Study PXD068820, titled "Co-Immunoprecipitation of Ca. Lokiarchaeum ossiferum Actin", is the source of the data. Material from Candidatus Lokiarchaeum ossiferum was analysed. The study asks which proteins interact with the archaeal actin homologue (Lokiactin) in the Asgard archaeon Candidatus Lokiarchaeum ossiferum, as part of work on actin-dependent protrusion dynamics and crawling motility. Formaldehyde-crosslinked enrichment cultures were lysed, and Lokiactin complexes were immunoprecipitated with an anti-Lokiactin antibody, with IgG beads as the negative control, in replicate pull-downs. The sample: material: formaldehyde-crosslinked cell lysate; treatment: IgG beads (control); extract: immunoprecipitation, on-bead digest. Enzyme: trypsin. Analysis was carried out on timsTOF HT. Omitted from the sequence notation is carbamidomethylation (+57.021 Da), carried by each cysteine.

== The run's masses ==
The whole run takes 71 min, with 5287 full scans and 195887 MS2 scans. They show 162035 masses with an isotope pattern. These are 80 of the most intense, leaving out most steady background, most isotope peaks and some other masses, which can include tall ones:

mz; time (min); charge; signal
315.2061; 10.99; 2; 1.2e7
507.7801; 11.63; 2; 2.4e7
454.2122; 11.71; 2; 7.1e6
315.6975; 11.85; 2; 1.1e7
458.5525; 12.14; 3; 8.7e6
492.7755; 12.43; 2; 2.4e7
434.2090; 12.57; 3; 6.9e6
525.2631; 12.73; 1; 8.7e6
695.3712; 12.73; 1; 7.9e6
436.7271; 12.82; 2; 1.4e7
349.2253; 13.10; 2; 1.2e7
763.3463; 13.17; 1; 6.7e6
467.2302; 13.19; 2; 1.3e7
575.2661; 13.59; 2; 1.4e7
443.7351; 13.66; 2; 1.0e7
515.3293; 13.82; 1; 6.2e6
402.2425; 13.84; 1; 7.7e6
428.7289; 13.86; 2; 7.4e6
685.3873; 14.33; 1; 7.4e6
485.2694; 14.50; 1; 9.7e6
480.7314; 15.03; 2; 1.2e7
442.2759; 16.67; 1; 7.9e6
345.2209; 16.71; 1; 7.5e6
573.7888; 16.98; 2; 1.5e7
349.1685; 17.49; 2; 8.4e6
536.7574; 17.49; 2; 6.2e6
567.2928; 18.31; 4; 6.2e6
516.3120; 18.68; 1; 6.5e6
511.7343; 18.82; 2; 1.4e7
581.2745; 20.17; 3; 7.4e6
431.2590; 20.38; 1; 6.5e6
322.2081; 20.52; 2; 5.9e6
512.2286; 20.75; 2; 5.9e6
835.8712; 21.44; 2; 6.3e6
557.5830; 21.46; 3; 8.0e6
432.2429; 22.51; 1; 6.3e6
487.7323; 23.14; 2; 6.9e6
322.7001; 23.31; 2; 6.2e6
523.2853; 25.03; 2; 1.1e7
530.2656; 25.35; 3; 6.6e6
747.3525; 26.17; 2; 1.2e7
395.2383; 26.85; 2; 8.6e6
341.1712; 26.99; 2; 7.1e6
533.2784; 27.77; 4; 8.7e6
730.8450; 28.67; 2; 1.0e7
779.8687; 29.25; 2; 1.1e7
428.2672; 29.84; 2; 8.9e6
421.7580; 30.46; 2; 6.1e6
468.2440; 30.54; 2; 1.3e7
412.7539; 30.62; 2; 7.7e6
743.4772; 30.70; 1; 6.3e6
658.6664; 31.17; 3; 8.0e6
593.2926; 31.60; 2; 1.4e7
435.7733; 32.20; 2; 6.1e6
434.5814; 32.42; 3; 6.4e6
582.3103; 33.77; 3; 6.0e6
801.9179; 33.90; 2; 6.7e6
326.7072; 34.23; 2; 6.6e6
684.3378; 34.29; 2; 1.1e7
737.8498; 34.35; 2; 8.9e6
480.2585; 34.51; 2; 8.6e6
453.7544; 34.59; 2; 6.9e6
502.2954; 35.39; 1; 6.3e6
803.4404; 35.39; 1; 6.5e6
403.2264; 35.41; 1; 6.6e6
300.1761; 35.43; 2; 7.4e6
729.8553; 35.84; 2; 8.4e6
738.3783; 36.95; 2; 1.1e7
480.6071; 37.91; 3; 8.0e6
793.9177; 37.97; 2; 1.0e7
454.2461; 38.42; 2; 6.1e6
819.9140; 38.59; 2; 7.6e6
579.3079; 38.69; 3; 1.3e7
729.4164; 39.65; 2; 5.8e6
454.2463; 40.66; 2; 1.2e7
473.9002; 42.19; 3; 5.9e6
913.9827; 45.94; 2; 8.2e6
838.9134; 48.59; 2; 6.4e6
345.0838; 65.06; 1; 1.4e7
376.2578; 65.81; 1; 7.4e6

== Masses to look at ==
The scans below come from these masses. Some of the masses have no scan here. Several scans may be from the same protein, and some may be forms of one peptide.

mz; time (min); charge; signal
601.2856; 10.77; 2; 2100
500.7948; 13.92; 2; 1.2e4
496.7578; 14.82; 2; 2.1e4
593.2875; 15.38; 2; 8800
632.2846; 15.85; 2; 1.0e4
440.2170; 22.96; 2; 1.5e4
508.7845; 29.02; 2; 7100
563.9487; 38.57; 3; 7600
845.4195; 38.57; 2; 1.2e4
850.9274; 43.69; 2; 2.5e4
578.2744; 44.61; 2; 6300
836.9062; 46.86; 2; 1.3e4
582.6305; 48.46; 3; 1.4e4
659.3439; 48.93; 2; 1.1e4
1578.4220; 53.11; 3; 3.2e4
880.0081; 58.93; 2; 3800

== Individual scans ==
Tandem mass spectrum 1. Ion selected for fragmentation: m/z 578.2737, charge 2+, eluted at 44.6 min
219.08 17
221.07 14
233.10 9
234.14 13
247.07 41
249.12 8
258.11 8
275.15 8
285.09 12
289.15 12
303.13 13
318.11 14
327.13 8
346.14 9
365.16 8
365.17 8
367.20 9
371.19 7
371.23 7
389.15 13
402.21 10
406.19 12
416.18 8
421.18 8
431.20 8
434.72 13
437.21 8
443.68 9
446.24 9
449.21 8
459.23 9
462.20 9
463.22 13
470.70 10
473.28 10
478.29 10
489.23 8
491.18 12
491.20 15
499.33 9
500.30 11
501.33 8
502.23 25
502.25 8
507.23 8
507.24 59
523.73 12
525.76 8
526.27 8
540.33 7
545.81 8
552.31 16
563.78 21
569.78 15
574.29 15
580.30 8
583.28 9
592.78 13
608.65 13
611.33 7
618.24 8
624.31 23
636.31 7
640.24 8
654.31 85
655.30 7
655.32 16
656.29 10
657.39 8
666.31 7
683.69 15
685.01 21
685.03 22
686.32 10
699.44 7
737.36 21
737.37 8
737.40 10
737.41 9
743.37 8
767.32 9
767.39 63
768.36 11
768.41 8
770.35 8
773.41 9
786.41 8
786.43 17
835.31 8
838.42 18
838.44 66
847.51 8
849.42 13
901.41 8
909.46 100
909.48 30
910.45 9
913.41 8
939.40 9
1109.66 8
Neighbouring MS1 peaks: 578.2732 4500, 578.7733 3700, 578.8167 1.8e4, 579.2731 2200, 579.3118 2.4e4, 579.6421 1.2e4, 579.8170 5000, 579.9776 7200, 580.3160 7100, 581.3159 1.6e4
Fragment assignments: 234.14 = y2; 406.19 = y4; 507.24 = y5; 654.31 = y6; 767.39 = y7; 838.44 = y8; 909.46 = y9; 247.07 = b2; 318.11 = b3; 389.15 = b4; 502.23 = b5; 489.23 = y5-H2O; 219.08 = a2
Possible peptides: {"DMAALFTDGSK": 0.99}
Source protein: Adenylosuccinate lyase (NEF87_003996, A0ABY6HW12)

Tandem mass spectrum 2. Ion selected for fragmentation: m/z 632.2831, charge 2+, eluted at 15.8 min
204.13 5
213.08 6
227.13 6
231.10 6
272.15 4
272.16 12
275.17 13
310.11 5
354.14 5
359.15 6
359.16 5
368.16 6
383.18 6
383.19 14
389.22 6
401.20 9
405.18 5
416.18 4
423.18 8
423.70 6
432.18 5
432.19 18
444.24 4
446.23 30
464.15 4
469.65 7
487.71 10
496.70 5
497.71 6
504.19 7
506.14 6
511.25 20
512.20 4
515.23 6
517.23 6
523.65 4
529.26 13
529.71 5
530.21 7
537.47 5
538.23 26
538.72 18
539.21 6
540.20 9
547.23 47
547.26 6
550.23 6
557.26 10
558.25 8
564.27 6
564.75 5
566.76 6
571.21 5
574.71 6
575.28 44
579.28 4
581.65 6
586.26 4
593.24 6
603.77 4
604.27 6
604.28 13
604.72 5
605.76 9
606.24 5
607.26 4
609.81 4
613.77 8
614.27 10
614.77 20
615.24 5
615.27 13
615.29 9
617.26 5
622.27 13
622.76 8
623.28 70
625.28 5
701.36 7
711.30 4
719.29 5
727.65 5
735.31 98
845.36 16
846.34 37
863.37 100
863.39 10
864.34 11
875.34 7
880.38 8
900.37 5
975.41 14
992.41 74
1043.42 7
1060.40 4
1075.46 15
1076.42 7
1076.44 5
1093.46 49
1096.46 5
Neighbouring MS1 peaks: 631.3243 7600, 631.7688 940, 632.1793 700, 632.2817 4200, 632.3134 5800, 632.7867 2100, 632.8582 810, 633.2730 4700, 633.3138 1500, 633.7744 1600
Fragment assignments: 204.13 = y2; 275.17 = y3; 389.22 = y4; 446.23 = y5; 575.28 = y6; 735.31 = y7; 368.16 = y7++; 863.37 = y8; 432.19 = y8++; 992.41 = y9; 496.70 = y9++; 1093.46 = y10; 547.23 = y10++; 603.77 = y11++; 272.16 = b3; 401.20 = b4; 529.26 = b5; 875.34 = b8; 557.26 = y6-H2O; 558.25 = y6-NH3; 359.15 = y7-H2O++; 845.36 = y8-H2O; 846.34 = y8-NH3; 423.18 = y8-H2O++; 487.71 = y9-H2O++; 1075.46 = y10-H2O; 1076.42 = y10-NH3; 538.23 = y10-H2O++; 538.72 = y10-NH3++; 383.19 = b4-H2O; 511.25 = b5-H2O; 1043.42 = b10-NH3; 623.28 = precursor-H2O++
Possible peptides: {"GLTEQCEGNAGK": 0.99}
Source protein: Adenylosuccinate lyase (NEF87_003996, A0ABY6HW12)

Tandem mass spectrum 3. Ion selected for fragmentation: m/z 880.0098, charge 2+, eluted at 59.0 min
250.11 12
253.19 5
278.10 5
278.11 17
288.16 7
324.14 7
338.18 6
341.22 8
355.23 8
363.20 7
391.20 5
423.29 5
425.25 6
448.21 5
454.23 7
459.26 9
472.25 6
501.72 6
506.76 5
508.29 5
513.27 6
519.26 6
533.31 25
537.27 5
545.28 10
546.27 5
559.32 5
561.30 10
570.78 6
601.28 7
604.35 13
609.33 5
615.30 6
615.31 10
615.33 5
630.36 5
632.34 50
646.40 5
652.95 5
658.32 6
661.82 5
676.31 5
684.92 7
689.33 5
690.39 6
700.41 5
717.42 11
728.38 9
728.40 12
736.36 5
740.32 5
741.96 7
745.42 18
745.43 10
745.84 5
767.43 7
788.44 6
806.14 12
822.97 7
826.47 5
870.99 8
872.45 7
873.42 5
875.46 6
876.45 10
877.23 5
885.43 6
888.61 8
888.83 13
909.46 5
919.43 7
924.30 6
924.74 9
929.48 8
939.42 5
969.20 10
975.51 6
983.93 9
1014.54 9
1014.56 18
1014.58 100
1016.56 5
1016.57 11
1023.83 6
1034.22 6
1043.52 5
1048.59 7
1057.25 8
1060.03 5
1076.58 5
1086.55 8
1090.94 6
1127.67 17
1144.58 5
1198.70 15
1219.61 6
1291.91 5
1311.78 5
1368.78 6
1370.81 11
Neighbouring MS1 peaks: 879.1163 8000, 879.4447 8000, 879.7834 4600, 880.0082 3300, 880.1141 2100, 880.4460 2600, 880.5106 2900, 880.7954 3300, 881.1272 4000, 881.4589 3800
Fragment assignments: 459.26 = y8++; 1014.58 = y9; 1127.67 = y10; 1198.70 = y11; 1311.78 = y12; 1368.78 = y13; 822.97 = y15++; 278.11 = b2; 391.20 = b3; 448.21 = b4; 561.30 = b5; 632.34 = b6; 745.43 = b7; 615.31 = b6-NH3; 728.40 = b7-NH3; 363.20 = a3; 533.31 = a5; 717.42 = a7; 870.99 = precursor-H2O++; 454.23 = int. PQVE
Possible peptides: {"NYIGLAIPQVETVITK": 0.99}
Source protein: Adenylosuccinate lyase (NEF87_003996, A0ABY6HW12)

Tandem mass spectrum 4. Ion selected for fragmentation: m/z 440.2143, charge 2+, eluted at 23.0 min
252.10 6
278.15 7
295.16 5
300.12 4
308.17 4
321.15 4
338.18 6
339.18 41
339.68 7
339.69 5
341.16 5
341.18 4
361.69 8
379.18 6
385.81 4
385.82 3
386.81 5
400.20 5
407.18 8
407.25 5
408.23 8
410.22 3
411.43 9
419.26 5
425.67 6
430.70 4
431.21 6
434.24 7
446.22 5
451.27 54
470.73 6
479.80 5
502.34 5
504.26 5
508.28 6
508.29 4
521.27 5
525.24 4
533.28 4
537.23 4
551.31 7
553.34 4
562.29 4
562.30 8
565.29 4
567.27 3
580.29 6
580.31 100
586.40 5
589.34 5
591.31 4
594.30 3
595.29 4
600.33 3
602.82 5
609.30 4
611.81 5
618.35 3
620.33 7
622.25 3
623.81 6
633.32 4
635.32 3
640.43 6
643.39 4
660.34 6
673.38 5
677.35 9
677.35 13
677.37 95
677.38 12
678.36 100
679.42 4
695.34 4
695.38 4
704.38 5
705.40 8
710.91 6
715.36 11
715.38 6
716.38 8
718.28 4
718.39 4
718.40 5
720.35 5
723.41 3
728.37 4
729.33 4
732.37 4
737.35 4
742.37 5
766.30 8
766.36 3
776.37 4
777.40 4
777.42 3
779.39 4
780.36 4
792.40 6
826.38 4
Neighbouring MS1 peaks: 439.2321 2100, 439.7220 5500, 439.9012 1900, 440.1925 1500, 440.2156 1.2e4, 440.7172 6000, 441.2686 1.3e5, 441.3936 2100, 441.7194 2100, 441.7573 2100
Fragment assignments: 338.18 = y2; 451.27 = y3; 580.31 = y4; 677.37 = y5; 339.18 = y5++; 792.40 = y6; 300.12 = b3; 321.15 = y2-NH3; 434.24 = y3-NH3; 562.30 = y4-H2O; 660.34 = y5-NH3; 431.21 = precursor-H2O++
Possible peptides: {"SDPELYR": 0.98}
Source protein: Vitamin B12 import ATP-binding protein BtuD (NEF87_000726, A0ABY6HLQ3)

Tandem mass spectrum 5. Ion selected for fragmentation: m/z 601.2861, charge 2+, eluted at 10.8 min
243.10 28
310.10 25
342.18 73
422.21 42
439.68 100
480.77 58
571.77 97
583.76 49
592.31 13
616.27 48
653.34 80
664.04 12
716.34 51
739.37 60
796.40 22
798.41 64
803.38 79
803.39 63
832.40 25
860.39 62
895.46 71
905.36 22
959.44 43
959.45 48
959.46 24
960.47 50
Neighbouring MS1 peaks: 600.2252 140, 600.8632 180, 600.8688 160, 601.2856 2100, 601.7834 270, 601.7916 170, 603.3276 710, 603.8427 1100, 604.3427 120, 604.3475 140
Fragment assignments: 716.34 = y6; 803.38 = y7; 860.39 = y8; 959.46 = y9; 342.18 = b3; 739.37 = y7-CH4SO; 895.46 = y9-CH4SO
Possible peptides: {"NQVGSSTM(ox)PHK": 0.90}
Source protein: Adenylosuccinate lyase (NEF87_003996, A0ABY6HW12)

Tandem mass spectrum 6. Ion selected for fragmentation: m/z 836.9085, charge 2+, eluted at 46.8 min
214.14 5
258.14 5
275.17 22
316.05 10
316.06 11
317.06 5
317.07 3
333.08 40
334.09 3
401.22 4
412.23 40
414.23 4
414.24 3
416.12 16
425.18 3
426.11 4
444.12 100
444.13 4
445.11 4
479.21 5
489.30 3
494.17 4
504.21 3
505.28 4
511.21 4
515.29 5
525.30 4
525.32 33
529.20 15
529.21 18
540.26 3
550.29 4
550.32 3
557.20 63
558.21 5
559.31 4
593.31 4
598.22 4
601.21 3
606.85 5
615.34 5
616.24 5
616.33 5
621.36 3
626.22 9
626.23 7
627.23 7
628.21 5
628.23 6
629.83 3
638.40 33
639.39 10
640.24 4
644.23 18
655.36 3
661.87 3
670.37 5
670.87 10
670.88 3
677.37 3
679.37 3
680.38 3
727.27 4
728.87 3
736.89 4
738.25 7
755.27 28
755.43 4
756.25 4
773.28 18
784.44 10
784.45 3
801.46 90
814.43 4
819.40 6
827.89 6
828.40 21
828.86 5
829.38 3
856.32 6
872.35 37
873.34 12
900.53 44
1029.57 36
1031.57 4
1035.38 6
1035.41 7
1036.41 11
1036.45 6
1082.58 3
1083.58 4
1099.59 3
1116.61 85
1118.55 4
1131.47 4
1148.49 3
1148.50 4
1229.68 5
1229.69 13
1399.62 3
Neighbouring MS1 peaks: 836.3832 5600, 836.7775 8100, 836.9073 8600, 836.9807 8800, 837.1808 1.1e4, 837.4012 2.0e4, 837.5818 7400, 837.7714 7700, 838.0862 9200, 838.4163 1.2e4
Fragment assignments: -
Possible peptides: no reliable match

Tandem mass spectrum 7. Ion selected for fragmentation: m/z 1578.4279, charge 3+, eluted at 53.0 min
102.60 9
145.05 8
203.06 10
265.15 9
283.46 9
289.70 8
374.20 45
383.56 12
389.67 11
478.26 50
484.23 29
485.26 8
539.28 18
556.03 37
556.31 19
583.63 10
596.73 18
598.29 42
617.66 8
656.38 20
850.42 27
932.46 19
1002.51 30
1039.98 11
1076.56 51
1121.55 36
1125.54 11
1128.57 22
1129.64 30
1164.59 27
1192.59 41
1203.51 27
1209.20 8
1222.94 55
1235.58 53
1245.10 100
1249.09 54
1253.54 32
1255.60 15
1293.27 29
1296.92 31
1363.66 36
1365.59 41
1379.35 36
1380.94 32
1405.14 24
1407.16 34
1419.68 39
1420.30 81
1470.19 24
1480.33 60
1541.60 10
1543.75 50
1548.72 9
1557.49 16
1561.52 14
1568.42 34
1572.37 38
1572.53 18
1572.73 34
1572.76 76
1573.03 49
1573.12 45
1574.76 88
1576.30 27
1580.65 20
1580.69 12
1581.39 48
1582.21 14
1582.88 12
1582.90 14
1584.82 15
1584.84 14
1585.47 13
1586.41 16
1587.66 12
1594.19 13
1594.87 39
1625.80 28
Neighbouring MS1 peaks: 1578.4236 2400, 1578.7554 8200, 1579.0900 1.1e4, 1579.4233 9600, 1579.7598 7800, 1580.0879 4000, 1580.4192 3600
Fragment assignments: -
Possible peptides: unknown

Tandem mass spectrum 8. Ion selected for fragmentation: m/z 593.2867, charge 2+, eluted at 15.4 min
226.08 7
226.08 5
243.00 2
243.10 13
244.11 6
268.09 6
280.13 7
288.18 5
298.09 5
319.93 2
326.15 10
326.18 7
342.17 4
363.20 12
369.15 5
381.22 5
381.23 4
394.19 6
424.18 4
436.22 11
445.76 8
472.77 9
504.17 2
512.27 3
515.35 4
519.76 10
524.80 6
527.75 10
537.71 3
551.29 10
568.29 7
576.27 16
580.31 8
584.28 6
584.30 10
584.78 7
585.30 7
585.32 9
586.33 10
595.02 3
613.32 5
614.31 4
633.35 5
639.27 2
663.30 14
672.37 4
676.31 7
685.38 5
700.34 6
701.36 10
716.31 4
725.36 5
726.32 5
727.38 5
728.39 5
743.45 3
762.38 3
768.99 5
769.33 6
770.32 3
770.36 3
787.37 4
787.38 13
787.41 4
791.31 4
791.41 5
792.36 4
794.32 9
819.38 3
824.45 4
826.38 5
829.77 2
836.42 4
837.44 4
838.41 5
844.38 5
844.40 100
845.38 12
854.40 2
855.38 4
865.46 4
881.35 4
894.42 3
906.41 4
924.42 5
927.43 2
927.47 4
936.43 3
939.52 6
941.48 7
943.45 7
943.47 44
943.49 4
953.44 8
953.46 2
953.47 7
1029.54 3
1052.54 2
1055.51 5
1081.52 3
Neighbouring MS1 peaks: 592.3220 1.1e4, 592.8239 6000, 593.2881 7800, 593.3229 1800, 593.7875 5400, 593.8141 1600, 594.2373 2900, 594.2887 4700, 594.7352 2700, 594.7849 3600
Compared with scan 5, the neutral mass is about 16.00 Da lighter. The peaks in common include that scan's b3. Moved by the same mass: that scan's y6 to 700.34, y7 to 787.38, y8 to 844.40, y9 to 943.47.
Fragment assignments: 381.23 = y3; 512.27 = y4; 613.32 = y5; 700.34 = y6; 787.38 = y7; 394.19 = y7++; 844.40 = y8; 943.47 = y9; 342.17 = b3; 770.36 = y7-NH3; 527.75 = y10-NH3++; 226.08 = b2-NH3; 584.28 = precursor-H2O++; 584.78 = precursor-NH3++
Possible peptides: {"NQVGSSTMPHK": 0.99}
Source protein: Adenylosuccinate lyase (NEF87_003996, A0ABY6HW12)

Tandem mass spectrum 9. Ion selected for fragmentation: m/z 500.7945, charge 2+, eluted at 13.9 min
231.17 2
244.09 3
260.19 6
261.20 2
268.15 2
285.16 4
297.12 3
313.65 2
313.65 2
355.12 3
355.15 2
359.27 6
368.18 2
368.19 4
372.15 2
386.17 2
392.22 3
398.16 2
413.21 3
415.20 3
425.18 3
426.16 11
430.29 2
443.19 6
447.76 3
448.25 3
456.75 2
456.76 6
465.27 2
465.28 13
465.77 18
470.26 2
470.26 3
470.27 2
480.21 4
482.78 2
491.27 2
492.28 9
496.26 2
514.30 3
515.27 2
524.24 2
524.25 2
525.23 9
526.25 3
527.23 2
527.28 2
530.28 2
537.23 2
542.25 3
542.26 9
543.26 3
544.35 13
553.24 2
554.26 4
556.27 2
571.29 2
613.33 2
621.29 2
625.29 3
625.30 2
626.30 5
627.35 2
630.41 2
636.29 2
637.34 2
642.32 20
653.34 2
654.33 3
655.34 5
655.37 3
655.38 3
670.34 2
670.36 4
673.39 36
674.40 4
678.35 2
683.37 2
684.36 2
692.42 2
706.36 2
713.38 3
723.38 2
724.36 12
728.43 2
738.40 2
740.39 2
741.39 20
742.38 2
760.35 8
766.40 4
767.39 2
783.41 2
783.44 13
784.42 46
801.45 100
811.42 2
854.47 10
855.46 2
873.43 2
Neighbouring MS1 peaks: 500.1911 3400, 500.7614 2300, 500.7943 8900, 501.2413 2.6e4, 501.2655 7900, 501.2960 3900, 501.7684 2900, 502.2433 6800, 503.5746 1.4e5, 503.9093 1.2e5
Fragment assignments: 359.27 = y3; 544.35 = y5; 673.39 = y6; 801.45 = y7; 465.28 = y8++; 571.29 = b5; 642.32 = b6; 741.39 = b7; 854.47 = b8; 655.38 = y6-H2O; 783.44 = y7-H2O; 784.42 = y7-NH3; 392.22 = y7-H2O++; 456.76 = y8-NH3++; 554.26 = b5-NH3; 625.29 = b6-NH3; 723.38 = b7-H2O; 724.36 = b7-NH3; 492.28 = precursor-NH3++; 244.09 = int. EN; 285.16 = int. NAV; 372.15 = int. QEN; 443.19 = int. QENA
Possible peptides: {"AKQENAVLK": 0.99}
Source protein: Vitamin B12 import ATP-binding protein BtuD (NEF87_000726, A0ABY6HLQ3)

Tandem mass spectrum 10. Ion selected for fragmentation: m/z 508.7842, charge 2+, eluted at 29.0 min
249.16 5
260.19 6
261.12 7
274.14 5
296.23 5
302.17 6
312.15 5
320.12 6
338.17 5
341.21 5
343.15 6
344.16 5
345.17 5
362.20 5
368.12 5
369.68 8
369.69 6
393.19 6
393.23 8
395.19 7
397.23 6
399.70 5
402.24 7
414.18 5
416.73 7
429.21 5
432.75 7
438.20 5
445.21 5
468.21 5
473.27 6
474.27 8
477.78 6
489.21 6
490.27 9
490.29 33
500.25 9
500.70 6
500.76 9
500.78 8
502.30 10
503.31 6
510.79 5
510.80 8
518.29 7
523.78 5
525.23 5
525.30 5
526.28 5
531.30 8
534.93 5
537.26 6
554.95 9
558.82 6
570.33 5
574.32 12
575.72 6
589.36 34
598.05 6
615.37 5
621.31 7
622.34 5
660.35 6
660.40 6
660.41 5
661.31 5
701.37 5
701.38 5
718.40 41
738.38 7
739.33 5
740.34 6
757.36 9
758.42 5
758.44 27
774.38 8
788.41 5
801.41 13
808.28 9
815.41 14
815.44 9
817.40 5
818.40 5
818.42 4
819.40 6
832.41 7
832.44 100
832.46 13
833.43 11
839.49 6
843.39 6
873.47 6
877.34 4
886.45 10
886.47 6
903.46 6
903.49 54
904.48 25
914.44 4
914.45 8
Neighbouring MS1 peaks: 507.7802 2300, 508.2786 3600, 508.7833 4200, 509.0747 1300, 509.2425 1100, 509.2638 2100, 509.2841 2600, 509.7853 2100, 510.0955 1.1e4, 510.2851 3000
Fragment assignments: 260.19 = y2; 490.29 = y4; 589.36 = y5; 718.40 = y6; 832.44 = y7; 416.73 = y7++; 903.49 = y8; 757.36 = b7; 701.37 = y6-NH3; 815.41 = y7-NH3; 886.45 = y8-NH3; 740.34 = b7-NH3
Possible peptides: {"LANEVTELK": 0.99}
Source protein: Uncharacterized protein (NEF87_005022, A0ABY6HYZ8)

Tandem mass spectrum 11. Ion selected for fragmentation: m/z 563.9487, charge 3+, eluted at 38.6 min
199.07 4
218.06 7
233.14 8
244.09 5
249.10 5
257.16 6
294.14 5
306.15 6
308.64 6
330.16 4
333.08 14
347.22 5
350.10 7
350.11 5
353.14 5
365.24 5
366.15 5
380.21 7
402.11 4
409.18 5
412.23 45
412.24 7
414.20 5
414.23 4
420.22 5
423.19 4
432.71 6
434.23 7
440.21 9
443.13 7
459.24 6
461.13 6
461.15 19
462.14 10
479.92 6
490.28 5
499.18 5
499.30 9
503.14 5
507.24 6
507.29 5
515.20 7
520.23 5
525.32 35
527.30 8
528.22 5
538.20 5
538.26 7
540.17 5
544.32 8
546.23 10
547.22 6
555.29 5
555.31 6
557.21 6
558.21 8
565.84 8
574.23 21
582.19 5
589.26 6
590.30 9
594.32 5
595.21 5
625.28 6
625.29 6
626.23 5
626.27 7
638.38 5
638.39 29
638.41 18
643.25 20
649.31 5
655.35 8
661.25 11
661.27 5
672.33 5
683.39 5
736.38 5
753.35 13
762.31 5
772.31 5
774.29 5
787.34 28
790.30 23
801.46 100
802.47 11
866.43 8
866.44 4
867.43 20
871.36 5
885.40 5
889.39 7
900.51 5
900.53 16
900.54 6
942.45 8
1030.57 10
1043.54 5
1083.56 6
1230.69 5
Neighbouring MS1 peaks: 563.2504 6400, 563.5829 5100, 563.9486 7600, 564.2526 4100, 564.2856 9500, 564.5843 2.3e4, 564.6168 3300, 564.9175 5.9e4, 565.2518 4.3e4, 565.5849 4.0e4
Fragment assignments: 412.23 = y3; 525.32 = y4; 638.39 = y5; 801.46 = y6; 900.53 = y7; 218.06 = b2; 333.08 = b3; 461.15 = b4; 574.23 = b5; 661.25 = b6; 790.30 = b7; 889.39 = b8; 257.16 = y2-H2O; 443.13 = b4-H2O; 557.21 = b5-NH3; 643.25 = b6-H2O; 871.36 = b8-H2O; 546.23 = a5; 762.31 = a7; 330.16 = int. LSE; 414.20 = int. GDQL; 527.30 = int. YLIH
Possible peptides: {"CGDQLSEVYLIHQK": 0.99}
Source protein: Vitamin B12 import ATP-binding protein BtuD (NEF87_000726, A0ABY6HLQ3)

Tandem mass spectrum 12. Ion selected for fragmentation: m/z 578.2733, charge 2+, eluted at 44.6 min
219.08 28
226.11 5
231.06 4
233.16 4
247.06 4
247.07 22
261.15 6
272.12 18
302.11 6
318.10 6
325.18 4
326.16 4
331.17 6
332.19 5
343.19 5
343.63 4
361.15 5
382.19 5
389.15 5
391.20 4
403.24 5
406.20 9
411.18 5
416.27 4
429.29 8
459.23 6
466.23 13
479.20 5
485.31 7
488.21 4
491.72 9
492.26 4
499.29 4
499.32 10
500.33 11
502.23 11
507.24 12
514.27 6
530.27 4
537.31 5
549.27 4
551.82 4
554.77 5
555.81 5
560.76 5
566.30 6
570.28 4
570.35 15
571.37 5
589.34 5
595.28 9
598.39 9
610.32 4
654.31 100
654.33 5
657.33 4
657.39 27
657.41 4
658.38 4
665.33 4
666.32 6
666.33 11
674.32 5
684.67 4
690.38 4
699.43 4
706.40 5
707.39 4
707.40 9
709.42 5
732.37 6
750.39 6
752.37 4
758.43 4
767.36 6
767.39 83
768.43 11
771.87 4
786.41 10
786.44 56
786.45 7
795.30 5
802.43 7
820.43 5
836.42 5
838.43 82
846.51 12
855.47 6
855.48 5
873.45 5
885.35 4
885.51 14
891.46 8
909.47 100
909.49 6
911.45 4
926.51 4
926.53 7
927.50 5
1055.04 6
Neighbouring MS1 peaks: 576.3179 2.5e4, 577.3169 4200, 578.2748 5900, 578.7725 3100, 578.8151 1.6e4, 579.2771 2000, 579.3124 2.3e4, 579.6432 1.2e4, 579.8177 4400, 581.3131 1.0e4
Same precursor as scan 1 and at about the same time. The peaks in common include scan 1's b4, b5, y4, y5, y6, y7, y8 and y9.
Fragment assignments: 406.20 = y4; 507.24 = y5; 654.31 = y6; 767.39 = y7; 838.43 = y8; 909.47 = y9; 247.07 = b2; 389.15 = b4; 502.23 = b5; 820.43 = y8-H2O; 891.46 = y9-H2O; 219.08 = a2
Possible peptides: {"DMAALFTDGSK": 0.99}
Source protein: Adenylosuccinate lyase (NEF87_003996, A0ABY6HW12)

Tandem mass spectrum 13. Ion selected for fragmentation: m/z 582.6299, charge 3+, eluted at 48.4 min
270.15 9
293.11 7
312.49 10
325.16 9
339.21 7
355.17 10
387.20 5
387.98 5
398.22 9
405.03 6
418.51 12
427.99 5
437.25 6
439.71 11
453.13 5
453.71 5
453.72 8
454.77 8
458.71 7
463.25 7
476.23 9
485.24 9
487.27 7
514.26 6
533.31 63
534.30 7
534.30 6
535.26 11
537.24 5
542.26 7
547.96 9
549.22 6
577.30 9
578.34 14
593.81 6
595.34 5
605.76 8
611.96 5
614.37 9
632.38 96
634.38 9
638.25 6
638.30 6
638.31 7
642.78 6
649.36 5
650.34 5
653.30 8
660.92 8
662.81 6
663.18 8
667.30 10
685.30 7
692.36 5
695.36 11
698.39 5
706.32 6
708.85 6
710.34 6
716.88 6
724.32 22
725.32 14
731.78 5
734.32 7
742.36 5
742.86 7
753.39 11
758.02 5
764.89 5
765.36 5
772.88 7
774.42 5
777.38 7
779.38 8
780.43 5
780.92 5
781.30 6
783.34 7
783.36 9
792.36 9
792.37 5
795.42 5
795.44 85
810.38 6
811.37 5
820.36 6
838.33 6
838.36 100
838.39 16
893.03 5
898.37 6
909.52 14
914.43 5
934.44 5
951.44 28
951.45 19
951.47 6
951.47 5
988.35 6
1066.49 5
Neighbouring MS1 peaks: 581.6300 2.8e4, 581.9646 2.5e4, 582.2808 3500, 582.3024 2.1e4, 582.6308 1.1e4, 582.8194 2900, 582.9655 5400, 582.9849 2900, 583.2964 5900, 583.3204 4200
Fragment assignments: 795.42 = y7; 667.30 = b6; 724.32 = b7; 838.36 = b8; 951.45 = b9; 779.38 = y14-H2O++; 820.36 = b8-H2O
Possible peptides: {"VAVM(ox)YSGNIVEYGTVK": 0.90}
Source protein: Vitamin B12 import ATP-binding protein BtuD (NEF87_000726, A0ABY6HLQ3)

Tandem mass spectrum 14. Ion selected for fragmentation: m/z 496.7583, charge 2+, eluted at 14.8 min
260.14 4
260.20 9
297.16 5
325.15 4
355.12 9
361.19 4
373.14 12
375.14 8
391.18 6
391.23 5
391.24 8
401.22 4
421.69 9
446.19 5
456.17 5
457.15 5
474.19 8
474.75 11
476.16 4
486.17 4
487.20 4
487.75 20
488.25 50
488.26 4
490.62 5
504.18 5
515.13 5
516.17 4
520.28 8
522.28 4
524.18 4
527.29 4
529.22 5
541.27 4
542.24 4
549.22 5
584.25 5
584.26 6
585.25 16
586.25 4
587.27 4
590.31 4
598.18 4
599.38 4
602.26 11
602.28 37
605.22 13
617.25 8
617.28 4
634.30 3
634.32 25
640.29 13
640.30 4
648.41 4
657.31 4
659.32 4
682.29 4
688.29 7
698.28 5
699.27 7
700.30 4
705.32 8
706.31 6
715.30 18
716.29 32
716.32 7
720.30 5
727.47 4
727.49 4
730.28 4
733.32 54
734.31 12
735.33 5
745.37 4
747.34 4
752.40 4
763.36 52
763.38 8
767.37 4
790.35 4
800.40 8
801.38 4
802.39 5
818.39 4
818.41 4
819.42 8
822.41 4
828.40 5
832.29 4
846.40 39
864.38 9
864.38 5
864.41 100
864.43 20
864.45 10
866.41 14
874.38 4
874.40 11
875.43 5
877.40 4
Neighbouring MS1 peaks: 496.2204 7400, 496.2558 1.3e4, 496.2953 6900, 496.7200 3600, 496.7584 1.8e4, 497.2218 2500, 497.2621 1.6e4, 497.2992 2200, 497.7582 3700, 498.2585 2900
Fragment assignments: 260.20 = y2; 391.24 = y3; 520.28 = y4; 634.32 = y5; 763.36 = y6; 864.41 = y7; 602.28 = b5; 733.32 = b6; 846.40 = b7; 745.37 = y6-H2O; 584.26 = b5-H2O; 585.25 = b5-NH3; 715.30 = b6-H2O; 716.29 = b6-NH3; 828.40 = b7-H2O; 705.32 = a6; 818.41 = a7; 487.75 = precursor-H2O++; 488.25 = precursor-NH3++; 373.14 = int. ENE; 375.14 = int. NEM; 504.18 = int. ENEM
Possible peptides: {"KTENEMLK": 0.99}
Source protein: Vitamin B12 import ATP-binding protein BtuD (NEF87_000726, A0ABY6HLQ3)

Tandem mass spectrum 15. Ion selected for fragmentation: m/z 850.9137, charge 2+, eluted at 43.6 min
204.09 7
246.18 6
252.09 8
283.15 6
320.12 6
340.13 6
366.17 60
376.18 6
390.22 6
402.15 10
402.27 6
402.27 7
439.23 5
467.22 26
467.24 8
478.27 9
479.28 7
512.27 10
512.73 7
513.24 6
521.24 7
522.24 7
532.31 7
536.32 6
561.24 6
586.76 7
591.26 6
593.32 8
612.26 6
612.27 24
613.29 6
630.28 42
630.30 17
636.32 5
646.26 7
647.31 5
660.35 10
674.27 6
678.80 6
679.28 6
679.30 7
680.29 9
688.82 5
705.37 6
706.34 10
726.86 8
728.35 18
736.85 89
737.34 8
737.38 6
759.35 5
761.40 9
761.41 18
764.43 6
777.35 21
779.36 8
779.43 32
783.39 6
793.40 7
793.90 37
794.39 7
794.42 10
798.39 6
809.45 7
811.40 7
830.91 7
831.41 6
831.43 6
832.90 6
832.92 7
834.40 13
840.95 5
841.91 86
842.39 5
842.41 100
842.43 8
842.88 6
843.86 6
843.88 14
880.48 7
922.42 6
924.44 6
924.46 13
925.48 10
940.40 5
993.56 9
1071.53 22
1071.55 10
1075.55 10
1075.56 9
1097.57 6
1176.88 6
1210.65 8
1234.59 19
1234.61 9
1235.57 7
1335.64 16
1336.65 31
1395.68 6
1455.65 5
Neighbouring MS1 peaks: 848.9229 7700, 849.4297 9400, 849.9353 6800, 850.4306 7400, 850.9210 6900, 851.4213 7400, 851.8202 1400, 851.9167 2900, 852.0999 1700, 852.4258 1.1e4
Fragment assignments: 246.18 = y2; 402.27 = y4; 660.35 = y6; 761.41 = y7; 924.46 = y8; 1071.53 = y9; 1234.61 = y10; 1335.64 = y11; 736.85 = y12++; 793.40 = y13++; 366.17 = b3; 467.22 = b4; 630.28 = b5; 777.35 = b6; 940.40 = b7; 521.24 = b8++; 678.80 = b11++; 1455.65 = b12; 728.35 = y12-NH3++; 612.27 = b5-H2O; 759.35 = b6-H2O; 922.42 = b7-H2O; 439.23 = a4; 841.91 = precursor-H2O++; 842.39 = precursor-NH3++; 842.41 = precursor-H2O++ M+1
Possible peptides: {"DLHTYFYTEEGVVK": 0.99}
Source protein: Vitamin B12 import ATP-binding protein BtuD (NEF87_000726, A0ABY6HLQ3)

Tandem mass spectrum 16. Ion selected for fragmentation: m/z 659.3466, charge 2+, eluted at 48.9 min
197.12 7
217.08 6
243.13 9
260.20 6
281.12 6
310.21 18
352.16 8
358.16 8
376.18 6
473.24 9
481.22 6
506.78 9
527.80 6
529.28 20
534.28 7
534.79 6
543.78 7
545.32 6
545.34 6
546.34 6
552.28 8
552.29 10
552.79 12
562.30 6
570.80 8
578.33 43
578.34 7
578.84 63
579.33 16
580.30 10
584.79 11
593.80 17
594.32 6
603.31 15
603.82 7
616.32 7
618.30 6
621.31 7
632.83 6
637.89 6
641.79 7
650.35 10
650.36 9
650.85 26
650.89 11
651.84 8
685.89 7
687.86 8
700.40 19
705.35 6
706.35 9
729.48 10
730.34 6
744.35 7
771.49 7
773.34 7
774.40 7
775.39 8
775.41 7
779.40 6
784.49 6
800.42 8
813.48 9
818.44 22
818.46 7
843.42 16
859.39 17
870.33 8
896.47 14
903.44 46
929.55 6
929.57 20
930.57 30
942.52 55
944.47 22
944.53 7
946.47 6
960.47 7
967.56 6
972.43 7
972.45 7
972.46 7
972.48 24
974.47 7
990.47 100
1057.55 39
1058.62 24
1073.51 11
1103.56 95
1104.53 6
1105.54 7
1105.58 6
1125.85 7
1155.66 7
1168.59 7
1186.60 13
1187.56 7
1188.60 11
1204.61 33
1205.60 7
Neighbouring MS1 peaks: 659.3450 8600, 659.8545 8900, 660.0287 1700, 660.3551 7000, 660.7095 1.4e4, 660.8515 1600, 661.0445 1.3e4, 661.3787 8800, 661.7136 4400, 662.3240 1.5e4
Fragment assignments: 376.18 = y3; 618.30 = y5; 774.40 = y6; 903.44 = y7; 990.47 = y8; 1103.56 = y9; 552.28 = y9++; 1204.61 = y10; 700.40 = b6; 813.48 = b7; 942.52 = b8; 1057.55 = b9; 529.28 = b9++; 1186.60 = b10; 593.80 = b10++; 243.13 = y2-H2O; 358.16 = y3-H2O; 972.46 = y8-H2O; 543.78 = y9-NH3++; 1187.56 = y10-NH3; 1168.59 = b10-H2O; 584.79 = b10-H2O++; 650.35 = precursor-H2O++
Possible peptides: {"LTLSERLEDEL": 0.99}
Source protein: Vitamin B12 import ATP-binding protein BtuD (NEF87_000726, A0ABY6HLQ3)

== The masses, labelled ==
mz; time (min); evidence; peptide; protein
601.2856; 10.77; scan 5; NQVGSSTM(ox)PHK; Adenylosuccinate lyase (A0ABY6HW12)
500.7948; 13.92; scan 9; AKQENAVLK; Vitamin B12 import ATP-binding protein BtuD (A0ABY6HLQ3)
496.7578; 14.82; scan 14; KTENEMLK; Vitamin B12 import ATP-binding protein BtuD (A0ABY6HLQ3)
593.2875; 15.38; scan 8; NQVGSSTMPHK; Adenylosuccinate lyase (A0ABY6HW12)
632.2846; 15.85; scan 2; GLTEQCEGNAGK; Adenylosuccinate lyase (A0ABY6HW12)
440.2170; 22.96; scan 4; SDPELYR; Vitamin B12 import ATP-binding protein BtuD (A0ABY6HLQ3)
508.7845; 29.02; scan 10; LANEVTELK; Uncharacterized protein (A0ABY6HYZ8)
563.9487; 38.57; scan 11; CGDQLSEVYLIHQK; Vitamin B12 import ATP-binding protein BtuD (A0ABY6HLQ3)
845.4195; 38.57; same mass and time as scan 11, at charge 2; CGDQLSEVYLIHQK; Vitamin B12 import ATP-binding protein BtuD (A0ABY6HLQ3)
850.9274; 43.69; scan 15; DLHTYFYTEEGVVK; Vitamin B12 import ATP-binding protein BtuD (A0ABY6HLQ3)
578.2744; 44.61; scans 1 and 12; DMAALFTDGSK; Adenylosuccinate lyase (A0ABY6HW12)
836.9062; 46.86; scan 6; unknown; -
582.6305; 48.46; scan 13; VAVM(ox)YSGNIVEYGTVK; Vitamin B12 import ATP-binding protein BtuD (A0ABY6HLQ3)
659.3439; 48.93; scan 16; LTLSERLEDEL; Vitamin B12 import ATP-binding protein BtuD (A0ABY6HLQ3)
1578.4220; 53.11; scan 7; unknown; -
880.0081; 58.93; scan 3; NYIGLAIPQVETVITK; Adenylosuccinate lyase (A0ABY6HW12)

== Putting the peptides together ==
- Scans 1, 2, 3, 5, 8 and 12: 4 peptides of Adenylosuccinate lyase (NEF87_003996, A0ABY6HW12). These scans cover residues 17-27, 87-98, 279-289 and 437-452 of its 459 residues.
- Scans 4, 9, 11, 13, 14, 15 and 16: 7 peptides of Vitamin B12 import ATP-binding protein BtuD (NEF87_000726, A0ABY6HLQ3). These scans cover residues 15-28, 85-92, 115-128, 138-146, 285-300, 386-392 and 394-404 of its 404 residues.